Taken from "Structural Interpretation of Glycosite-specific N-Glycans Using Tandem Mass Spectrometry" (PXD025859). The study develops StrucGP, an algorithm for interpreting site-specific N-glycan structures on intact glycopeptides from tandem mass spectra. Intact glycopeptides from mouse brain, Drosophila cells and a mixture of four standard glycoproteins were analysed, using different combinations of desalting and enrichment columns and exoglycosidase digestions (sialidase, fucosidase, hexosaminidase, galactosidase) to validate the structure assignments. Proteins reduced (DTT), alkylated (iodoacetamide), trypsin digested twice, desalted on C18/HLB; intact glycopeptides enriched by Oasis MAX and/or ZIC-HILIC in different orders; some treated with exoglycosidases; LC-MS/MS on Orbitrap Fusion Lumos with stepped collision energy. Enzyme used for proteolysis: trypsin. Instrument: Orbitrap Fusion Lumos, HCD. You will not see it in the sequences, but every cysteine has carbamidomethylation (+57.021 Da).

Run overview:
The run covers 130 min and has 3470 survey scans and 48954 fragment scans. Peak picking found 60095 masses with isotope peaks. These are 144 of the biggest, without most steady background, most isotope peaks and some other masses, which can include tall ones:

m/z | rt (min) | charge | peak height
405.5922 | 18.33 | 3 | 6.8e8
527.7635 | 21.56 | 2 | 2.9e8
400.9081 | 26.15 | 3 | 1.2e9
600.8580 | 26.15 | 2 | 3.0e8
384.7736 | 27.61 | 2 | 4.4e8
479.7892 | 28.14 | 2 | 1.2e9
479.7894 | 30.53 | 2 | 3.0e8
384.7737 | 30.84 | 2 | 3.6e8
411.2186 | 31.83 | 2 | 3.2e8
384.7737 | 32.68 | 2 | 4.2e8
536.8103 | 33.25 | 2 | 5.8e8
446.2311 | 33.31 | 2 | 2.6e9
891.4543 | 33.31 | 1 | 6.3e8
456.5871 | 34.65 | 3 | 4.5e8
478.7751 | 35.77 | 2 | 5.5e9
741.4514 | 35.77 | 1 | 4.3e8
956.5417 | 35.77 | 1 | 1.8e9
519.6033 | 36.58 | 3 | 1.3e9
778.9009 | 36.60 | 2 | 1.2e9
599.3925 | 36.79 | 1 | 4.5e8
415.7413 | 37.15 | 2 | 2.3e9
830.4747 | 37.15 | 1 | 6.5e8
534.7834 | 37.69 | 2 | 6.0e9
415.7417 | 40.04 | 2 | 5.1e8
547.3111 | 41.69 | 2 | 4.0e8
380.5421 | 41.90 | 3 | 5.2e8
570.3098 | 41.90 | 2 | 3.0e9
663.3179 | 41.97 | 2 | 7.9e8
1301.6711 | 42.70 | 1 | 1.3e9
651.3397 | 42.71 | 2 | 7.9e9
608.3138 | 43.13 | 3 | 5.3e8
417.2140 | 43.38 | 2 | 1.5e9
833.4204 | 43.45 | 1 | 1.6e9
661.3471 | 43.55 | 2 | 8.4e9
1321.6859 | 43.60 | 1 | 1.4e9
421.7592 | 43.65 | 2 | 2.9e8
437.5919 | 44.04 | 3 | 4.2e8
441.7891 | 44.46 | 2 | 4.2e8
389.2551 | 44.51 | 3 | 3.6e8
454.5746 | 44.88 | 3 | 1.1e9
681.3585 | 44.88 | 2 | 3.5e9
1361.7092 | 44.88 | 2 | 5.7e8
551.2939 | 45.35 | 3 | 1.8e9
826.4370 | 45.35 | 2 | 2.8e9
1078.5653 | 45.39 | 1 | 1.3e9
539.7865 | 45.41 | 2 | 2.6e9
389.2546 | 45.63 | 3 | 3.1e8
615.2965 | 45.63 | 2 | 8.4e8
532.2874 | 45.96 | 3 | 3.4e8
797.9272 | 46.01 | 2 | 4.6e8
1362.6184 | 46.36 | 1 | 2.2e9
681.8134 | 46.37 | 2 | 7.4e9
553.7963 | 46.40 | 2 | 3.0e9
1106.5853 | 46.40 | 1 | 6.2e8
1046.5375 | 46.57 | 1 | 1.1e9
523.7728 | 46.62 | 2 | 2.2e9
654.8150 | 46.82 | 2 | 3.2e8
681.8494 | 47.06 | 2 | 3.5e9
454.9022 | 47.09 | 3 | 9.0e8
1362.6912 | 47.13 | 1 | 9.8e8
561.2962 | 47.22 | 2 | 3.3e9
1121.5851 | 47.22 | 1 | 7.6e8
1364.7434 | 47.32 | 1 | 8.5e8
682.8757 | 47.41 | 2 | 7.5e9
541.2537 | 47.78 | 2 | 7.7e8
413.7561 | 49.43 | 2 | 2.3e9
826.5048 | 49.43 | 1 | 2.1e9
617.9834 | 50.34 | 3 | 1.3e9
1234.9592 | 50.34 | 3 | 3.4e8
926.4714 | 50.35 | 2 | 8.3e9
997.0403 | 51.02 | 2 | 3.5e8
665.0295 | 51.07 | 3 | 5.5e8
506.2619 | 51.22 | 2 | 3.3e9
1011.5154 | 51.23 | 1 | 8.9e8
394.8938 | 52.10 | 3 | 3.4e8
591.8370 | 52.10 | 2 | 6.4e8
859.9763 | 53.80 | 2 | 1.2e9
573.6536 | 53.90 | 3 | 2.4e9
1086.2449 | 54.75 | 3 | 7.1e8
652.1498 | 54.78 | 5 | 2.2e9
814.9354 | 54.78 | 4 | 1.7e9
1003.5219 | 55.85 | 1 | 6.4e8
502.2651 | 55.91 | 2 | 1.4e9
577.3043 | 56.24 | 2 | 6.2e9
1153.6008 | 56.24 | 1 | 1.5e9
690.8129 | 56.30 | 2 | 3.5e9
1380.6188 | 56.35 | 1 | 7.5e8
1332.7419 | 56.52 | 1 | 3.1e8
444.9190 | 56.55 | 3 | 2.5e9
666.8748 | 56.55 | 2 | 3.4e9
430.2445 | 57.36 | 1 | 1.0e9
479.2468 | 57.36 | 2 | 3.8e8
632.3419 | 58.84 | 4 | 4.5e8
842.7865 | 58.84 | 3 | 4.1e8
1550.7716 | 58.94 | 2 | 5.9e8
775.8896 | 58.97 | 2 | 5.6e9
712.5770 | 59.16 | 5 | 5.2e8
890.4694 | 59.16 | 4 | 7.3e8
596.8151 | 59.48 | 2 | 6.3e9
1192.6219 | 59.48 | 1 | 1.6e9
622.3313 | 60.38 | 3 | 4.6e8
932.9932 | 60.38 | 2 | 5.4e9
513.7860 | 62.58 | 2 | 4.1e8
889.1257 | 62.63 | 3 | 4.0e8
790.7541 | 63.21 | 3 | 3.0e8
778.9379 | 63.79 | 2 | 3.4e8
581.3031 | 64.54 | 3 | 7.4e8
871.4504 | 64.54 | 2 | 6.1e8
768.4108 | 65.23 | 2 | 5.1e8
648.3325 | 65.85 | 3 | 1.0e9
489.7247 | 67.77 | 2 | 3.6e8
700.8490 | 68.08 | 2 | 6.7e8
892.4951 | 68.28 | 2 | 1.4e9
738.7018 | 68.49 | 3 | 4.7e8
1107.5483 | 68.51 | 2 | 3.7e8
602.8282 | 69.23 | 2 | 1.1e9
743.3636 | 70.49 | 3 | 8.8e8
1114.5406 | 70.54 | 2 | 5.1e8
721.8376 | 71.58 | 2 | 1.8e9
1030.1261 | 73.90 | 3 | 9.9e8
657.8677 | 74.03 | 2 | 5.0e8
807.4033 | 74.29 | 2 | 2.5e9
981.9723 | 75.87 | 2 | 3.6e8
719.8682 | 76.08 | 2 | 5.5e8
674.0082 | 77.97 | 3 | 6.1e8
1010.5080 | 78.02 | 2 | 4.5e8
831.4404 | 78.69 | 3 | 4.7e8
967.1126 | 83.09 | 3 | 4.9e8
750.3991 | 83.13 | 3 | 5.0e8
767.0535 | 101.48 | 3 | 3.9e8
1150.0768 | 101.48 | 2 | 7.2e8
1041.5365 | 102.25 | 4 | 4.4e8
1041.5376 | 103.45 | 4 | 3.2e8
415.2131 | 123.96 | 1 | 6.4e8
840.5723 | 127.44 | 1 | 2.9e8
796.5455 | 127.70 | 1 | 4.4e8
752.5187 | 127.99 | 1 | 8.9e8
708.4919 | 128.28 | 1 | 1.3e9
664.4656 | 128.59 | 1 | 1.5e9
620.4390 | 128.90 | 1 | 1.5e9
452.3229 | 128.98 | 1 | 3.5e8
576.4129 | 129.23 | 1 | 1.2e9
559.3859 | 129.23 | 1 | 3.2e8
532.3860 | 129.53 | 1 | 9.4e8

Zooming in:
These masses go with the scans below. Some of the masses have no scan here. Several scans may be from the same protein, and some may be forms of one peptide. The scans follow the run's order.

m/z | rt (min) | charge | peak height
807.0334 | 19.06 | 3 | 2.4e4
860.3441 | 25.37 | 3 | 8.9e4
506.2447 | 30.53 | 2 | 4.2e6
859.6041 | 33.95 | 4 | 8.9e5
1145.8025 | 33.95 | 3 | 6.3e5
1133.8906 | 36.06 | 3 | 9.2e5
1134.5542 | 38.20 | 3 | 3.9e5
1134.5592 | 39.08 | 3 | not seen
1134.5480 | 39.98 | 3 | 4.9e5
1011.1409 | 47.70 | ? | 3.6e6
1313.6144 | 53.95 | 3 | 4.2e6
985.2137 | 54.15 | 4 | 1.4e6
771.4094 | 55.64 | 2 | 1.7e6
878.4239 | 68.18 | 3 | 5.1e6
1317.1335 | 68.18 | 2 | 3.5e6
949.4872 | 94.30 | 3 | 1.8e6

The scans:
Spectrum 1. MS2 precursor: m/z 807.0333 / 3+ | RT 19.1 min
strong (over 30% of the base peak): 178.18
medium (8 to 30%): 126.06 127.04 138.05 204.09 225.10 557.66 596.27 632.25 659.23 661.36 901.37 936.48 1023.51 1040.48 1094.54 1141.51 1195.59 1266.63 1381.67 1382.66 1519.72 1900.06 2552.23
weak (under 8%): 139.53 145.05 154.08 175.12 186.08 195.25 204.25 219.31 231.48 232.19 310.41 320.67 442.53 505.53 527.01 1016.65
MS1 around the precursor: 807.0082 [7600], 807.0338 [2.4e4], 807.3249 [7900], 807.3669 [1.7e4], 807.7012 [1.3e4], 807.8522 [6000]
Peak identities: 175.12 (y1); 661.36 (y7); 936.48 (y10); 1023.51 (y11); 1094.54 (y12); 1195.59 (y13); 1266.63 (y14); 1381.67 (y15); 1040.48 (y22^2); 1141.51 (y24^2); 225.10 (b2); 901.37 (b9)
Proposed peptide: HSDSGSDSKHDATASSSTTAAATAR, probability 0.99
Protein: Protein bassoon (Bsn, O88737)

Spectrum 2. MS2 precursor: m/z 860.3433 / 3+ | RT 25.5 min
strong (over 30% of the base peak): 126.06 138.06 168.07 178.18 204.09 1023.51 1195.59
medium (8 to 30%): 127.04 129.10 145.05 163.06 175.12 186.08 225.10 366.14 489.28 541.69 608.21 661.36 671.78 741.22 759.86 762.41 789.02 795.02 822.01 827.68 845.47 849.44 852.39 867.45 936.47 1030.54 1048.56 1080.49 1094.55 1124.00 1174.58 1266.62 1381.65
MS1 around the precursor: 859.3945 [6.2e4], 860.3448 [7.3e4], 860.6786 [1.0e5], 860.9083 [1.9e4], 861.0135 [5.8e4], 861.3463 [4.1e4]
Peak identities: 175.12 (y1); 489.28 (y5); 661.36 (y7); 762.41 (y8); 849.44 (y9); 936.47 (y10); 1023.51 (y11); 1094.55 (y12); 1195.59 (y13); 1266.62 (y14); 1381.65 (y15); 759.86 (y16^2); 225.10 (b2); 608.21 (b11-H3PO4^2); 827.68 (p-H3PO4^3)
Proposed peptide: HSDS(ph)GS(ph)DSKHDATASSSTTAAATAR, probability 0.35 or HSDS(ph)GSDS(ph)KHDATASSSTTAAATAR, probability 0.30 or HSDSGS(ph)DS(ph)KHDATASSSTTAAATAR, probability 0.25
Protein: Protein bassoon (Bsn, O88737)

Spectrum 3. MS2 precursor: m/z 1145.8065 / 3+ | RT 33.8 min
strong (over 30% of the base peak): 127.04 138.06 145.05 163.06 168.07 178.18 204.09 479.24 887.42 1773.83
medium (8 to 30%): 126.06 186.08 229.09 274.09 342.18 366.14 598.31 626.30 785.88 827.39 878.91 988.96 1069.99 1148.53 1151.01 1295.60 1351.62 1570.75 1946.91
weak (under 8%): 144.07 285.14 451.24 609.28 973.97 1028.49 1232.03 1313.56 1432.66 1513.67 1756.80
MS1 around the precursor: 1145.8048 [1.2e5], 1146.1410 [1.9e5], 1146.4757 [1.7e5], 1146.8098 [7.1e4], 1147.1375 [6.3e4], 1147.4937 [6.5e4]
Peak identities: 229.09 (b2); 342.18 (b3); 479.24 (b4); 626.30 (b5); 1295.60 (b11); 609.28 (b5-NH3); 451.24 (a4); 598.31 (a5); 138.06 (HexNAc fragment oxonium); 144.07 (HexNAc fragment oxonium); 168.07 (HexNAc-2H2O oxonium); 186.08 (HexNAc-H2O oxonium); 204.09 (HexNAc oxonium); 366.14 (HexHexNAc oxonium); 785.88 (Y0^2); 887.42 (Y1^2); 988.96 (Y2^2); 1069.99 (Y3^2); 1151.01 (Y4^2); 1232.03 (Y5^2); 1570.75 (Y0); 1773.83 (Y1); 285.14 (int(HF))
Proposed peptide: NNIHFPGHNYTTR, glycosylated (about 1865 Da of glycan, composition uncertain), probability 0.90
Protein: P2X purinoceptor 7 (P2rx7, Q9Z1M0)

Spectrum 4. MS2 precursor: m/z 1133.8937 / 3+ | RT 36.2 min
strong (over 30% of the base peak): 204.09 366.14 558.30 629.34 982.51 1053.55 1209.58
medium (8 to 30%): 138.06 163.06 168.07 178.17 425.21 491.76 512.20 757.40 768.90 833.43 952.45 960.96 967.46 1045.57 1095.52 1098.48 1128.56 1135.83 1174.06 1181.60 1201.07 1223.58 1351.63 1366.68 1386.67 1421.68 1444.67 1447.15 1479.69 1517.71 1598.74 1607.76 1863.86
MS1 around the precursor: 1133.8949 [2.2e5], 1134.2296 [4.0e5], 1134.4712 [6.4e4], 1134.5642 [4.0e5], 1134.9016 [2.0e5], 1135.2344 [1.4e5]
Peak identities: 558.30 (y5); 629.34 (y6); 757.40 (y7); 982.51 (y9); 491.76 (y9^2); 1053.55 (y10); 1181.60 (y11); 1366.68 (y13); 768.90 (y15^2); 967.46 (b8); 1095.52 (b9); 1223.58 (b10); 1351.63 (b11); 1479.69 (b12); 1607.76 (b13); 1863.86 (b15); 425.21 (int(QQAP))
Proposed peptide: QPQTQQQQQQQQQQQGLGQQAPQQAPSQAR, probability 0.75 or PQQTQQQQQQQQQQQGLGQQAPQQAPSQAR, probability 0.15
Protein: Protein bassoon (Bsn, O88737), if the peptide is right

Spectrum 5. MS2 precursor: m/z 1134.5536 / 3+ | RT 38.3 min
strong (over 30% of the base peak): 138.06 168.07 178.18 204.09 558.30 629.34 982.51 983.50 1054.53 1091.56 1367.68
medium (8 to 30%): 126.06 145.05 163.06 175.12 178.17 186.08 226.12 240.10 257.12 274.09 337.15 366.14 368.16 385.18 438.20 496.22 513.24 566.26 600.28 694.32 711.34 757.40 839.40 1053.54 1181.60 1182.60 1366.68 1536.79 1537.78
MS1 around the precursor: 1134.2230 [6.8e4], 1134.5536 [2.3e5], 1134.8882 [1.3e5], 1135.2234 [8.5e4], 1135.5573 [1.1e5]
Peak identities: 175.12 (y1); 558.30 (y5); 629.34 (y6); 757.40 (y7); 983.50 (y9); 1054.53 (y10); 1182.60 (y11); 1367.68 (y13); 1537.78 (y15); 226.12 (b2); 711.34 (b6); 839.40 (b7); 337.15 (b3-NH3); 438.20 (b4-NH3); 566.26 (b5-NH3); 694.32 (b6-NH3); 257.12 (int(QQ)); 385.18 (int(QQQ)); 513.24 (int(QQQQ))
Proposed peptide: QPQTQQQQQQQQQQQGLGQQAPQ(deam)QAPSQAR isolated at M+1, probability 0.60 or QPQTQQQQQQQQQQQ(deam)GLGQQAPQQAPSQAR isolated at M+1, probability 0.10
Protein: Protein bassoon (Bsn, O88737), if the peptide is right

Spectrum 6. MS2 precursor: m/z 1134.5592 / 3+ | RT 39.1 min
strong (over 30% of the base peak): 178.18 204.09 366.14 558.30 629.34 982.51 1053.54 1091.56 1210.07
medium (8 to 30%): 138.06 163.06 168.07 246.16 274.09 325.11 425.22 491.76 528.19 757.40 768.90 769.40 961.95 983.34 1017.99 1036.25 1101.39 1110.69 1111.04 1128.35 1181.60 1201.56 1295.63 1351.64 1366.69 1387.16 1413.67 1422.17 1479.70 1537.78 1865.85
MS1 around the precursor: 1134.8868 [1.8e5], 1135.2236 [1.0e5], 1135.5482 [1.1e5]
Peak identities: 246.16 (y2); 558.30 (y5); 629.34 (y6); 757.40 (y7); 982.51 (y9); 491.76 (y9^2); 1053.54 (y10); 1181.60 (y11); 1366.69 (y13); 768.90 (y15^2); 1351.64 (b11); 1479.70 (b12); 425.22 (int(QQAP)); 769.40 (y15^2+i)
Proposed peptide: QPQTQQQQQQQQQQ(deam)QGLGQQAPQQAPSQAR isolated at M+1, probability 0.50 or QPQTQQQQQQQQQ(deam)QQGLGQQAPQQAPSQAR isolated at M+1, probability 0.35
Protein: Protein bassoon (Bsn, O88737)

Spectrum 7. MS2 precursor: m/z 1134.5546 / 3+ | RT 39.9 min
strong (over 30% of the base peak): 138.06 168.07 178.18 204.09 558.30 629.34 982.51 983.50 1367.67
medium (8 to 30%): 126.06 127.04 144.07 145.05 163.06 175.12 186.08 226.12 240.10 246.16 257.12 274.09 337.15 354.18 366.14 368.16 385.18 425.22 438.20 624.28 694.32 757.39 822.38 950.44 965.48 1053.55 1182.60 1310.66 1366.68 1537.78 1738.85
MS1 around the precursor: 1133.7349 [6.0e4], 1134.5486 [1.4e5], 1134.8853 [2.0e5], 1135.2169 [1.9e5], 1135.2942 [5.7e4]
Peak identities: 175.12 (y1); 246.16 (y2); 558.30 (y5); 629.34 (y6); 757.39 (y7); 982.51 (y9); 1053.55 (y10); 1182.60 (y11); 1310.66 (y12); 1367.67 (y13); 1537.78 (y15); 226.12 (b2); 354.18 (b3); 965.48 (y9-NH3); 337.15 (b3-NH3); 438.20 (b4-NH3); 694.32 (b6-NH3); 822.38 (b7-NH3); 950.44 (b8-NH3); 257.12 (int(QQ)); 385.18 (int(QQQ)); 425.22 (int(APQQ))
Proposed peptide: QPQTQQQQQQQQQQQGLGQQ(deam)APQQAPSQAR isolated at M+1, probability 0.75
Protein: Protein bassoon (Bsn, O88737), if the peptide is right

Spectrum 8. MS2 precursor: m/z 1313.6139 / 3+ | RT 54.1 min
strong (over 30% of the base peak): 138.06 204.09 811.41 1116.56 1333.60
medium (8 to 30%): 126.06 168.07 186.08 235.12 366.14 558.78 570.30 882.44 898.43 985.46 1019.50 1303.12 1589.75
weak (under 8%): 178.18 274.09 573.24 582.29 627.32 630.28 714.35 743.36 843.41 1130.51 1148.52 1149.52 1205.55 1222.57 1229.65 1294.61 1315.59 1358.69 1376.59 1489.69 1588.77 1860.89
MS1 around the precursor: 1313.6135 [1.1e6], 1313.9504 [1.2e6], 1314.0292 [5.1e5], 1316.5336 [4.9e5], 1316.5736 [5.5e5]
Peak identities: 570.30 (y6); 627.32 (y7); 714.35 (y8); 811.41 (y9); 882.44 (y10); 1019.50 (y11); 1116.56 (y12); 558.78 (y12^2); 1229.65 (y13); 1358.69 (y14); 1588.77 (y16); 1860.89 (y19); 1303.12 (y26^2); 898.43 (b9); 985.46 (b10); 1148.52 (b11); 1205.55 (b12); 1333.60 (b13); 1294.61 (y26-NH3^2); 630.28 (b7-H2O); 743.36 (b8-H2O); 1130.51 (b11-H2O); 1315.59 (b13-H2O); 235.12 (int(PH)); 582.29 (int(PPTTAN)); 1149.52 (b11+i)
Proposed peptide: SPSTSSTIHSYGQPPTTANYGSQTEELPHAPSGPPGSGR isolated at M+1, probability 0.85
Protein: Protein bassoon (Bsn, O88737)

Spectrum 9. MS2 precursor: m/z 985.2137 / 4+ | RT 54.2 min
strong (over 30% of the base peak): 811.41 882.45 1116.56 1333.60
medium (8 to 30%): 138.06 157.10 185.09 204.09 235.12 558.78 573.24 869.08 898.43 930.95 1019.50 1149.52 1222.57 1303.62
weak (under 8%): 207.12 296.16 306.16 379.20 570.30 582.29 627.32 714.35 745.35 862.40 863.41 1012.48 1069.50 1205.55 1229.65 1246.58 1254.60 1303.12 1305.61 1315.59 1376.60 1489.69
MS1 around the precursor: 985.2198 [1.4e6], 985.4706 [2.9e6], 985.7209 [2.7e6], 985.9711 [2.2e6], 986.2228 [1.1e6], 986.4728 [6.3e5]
Peak identities: 570.30 (y6); 627.32 (y7); 714.35 (y8); 811.41 (y9); 882.45 (y10); 1019.50 (y11); 1116.56 (y12); 558.78 (y12^2); 1229.65 (y13); 930.95 (y19^2); 1012.48 (y20^2); 1069.50 (y21^2); 1254.60 (y25^2); 1303.12 (y26^2); 869.08 (y26^3); 185.09 (b2); 898.43 (b9); 1205.55 (b12); 1333.60 (b13); 1315.59 (b13-H2O); 157.10 (a2); 1305.61 (a13); 207.12 (int(PH-CO)); 235.12 (int(PH)); 296.16 (int(PPT)); 306.16 (int(PHA)); 582.29 (int(PPTTAN)); 1303.62 (y26^2+i)
Proposed peptide: SPSTSSTIHSYGQPPTTANYGSQTEELPHAPSGPPGSGR, probability 0.90
Protein: Protein bassoon (Bsn, O88737)

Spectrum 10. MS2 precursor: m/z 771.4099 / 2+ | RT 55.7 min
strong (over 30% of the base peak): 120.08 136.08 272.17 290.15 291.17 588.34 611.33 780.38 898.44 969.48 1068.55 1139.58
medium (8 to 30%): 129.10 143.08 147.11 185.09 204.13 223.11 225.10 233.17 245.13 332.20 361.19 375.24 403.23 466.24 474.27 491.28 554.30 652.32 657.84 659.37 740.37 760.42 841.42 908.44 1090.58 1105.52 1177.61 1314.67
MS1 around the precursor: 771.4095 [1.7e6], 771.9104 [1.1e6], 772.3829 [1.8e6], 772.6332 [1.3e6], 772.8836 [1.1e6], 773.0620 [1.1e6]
Peak identities: 272.17 (y2); 554.30 (y5); 611.33 (y6); 740.37 (y7); 841.42 (y8); 898.44 (y9); 969.48 (y10); 1068.55 (y11); 1139.58 (y12); 143.08 (b2); 290.15 (b3); 403.23 (b4); 474.27 (b5); 375.24 (a4); 332.20 (int(AFI)); 120.08 (imm F)
Proposed peptide: AAFIAVAGTEGPGQPR, probability 0.99
Protein: Protein bassoon (Bsn, O88737)

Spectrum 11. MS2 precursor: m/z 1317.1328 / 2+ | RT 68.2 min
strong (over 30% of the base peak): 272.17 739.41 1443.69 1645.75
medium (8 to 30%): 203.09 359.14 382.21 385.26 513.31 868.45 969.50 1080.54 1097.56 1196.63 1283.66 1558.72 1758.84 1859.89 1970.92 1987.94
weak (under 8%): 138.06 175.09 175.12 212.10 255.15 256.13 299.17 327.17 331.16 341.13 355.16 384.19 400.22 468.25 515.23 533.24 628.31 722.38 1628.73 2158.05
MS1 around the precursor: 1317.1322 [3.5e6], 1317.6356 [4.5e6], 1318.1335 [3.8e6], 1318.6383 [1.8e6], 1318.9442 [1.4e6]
Peak identities: 175.12 (y1); 272.17 (y2); 385.26 (y3); 513.31 (y4); 739.41 (y6); 868.45 (y7); 969.50 (y8); 1097.56 (y9); 1196.63 (y10); 1283.66 (y11); 1443.69 (y12); 1558.72 (y13); 1645.75 (y14); 1758.84 (y15); 1859.89 (y16); 1987.94 (y17); 2158.05 (y19); 203.09 (b2); 533.24 (b6); 255.15 (y2-NH3); 722.38 (y6-NH3); 1080.54 (y9-NH3); 1628.73 (y14-NH3); 1970.92 (y17-NH3); 359.14 (b4-H2O); 515.23 (b6-H2O); 628.31 (b7-H2O); 175.09 (a2); 299.17 (int(GIQ)); 331.16 (int(SSVG)); 355.16 (int(PEQ)); 400.22 (int(GIQT)); 468.25 (int(PEQL))
Proposed peptide: AMSSVGIQTISDCSVQTEPEQLPR, probability 0.99
Protein: Protein bassoon (Bsn, O88737)

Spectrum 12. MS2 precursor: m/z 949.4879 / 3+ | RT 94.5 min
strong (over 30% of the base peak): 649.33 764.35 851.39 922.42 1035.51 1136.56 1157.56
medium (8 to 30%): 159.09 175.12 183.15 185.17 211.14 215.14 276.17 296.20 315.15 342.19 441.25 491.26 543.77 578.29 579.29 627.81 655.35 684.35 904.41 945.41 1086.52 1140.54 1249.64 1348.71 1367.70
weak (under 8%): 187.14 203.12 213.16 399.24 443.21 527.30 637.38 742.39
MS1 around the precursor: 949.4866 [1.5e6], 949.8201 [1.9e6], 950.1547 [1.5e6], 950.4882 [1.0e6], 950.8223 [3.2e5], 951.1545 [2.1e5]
Peak identities: 175.12 (y1); 276.17 (y2); 491.26 (y4); 578.29 (y5); 649.33 (y6); 764.35 (y7); 851.39 (y8); 922.42 (y9); 1035.51 (y10); 1136.56 (y11); 1249.64 (y12); 1348.71 (y13); 213.16 (b2); 399.24 (b3); 527.30 (b4); 655.35 (b5); 742.39 (b6); 1086.52 (b9); 1157.56 (b10); 1367.70 (b12); 904.41 (y9-H2O); 1140.54 (b10-NH3); 185.17 (a2); 183.15 (int(PI-CO)); 187.14 (int(IT-CO)); 211.14 (int(PI)); 215.14 (int(IT)); 315.15 (int(WQ)); 342.19 (int(PIM)); 441.25 (int(PIMV)); 443.21 (int(WQQ)); 159.09 (imm W)
Proposed peptide: LVWQQSSQEAPIMVITLASDASSQTR, probability 0.99
Protein: Protein bassoon (Bsn, O88737)

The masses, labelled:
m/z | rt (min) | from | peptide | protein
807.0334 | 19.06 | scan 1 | HSDSGSDSKHDATASSSTTAAATAR | Bsn
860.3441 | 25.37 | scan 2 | HSDS(ph)GS(ph)DSKHDATASSSTTAAATAR (site uncertain) | Bsn
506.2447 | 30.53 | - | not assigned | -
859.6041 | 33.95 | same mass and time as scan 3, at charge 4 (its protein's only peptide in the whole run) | NNIHFPGHNYTTR plus an N-glycan near 1865 Da; its composition is open | P2rx7 (rests on one peptide)
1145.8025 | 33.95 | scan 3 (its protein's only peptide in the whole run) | NNIHFPGHNYTTR with an N-glycan of about 1865 Da, composition not settled | P2rx7 (rests on one peptide)
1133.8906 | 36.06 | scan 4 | QPQTQQQQQQQQQQQGLGQQAPQQAPSQAR (uncertain) | Bsn, if the peptide is right
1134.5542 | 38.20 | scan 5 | QPQTQQQQQQQQQQQGLGQQAPQ(deam)QAPSQAR isolated at M+1 (uncertain) | Bsn, if the peptide is right
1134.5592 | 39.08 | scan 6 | QPQTQQQQQQQQQQ(deam)QGLGQQAPQQAPSQAR isolated at M+1 (uncertain) | Bsn
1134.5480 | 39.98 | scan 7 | QPQTQQQQQQQQQQQGLGQQ(deam)APQQAPSQAR isolated at M+1 (uncertain) | Bsn, if the peptide is right
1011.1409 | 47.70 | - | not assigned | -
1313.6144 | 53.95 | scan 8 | SPSTSSTIHSYGQPPTTANYGSQTEELPHAPSGPPGSGR isolated at M+1 | Bsn
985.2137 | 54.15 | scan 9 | SPSTSSTIHSYGQPPTTANYGSQTEELPHAPSGPPGSGR | Bsn
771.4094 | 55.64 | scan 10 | AAFIAVAGTEGPGQPR | Bsn
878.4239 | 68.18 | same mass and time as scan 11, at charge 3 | AMSSVGIQTISDCSVQTEPEQLPR | Bsn
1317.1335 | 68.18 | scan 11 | AMSSVGIQTISDCSVQTEPEQLPR | Bsn
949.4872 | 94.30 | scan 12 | LVWQQSSQEAPIMVITLASDASSQTR | Bsn

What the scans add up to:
- Scans 1, 2, 6, 8, 9, 10, 11 and 12: 6 peptides of Protein bassoon (Bsn, O88737). These scans cover residues 1414-1452, 1548-1573, 2516-2531, 2644-2692 and 3784-3813 of its 3942 residues. Scans 4, 5 and 7 may belong here too.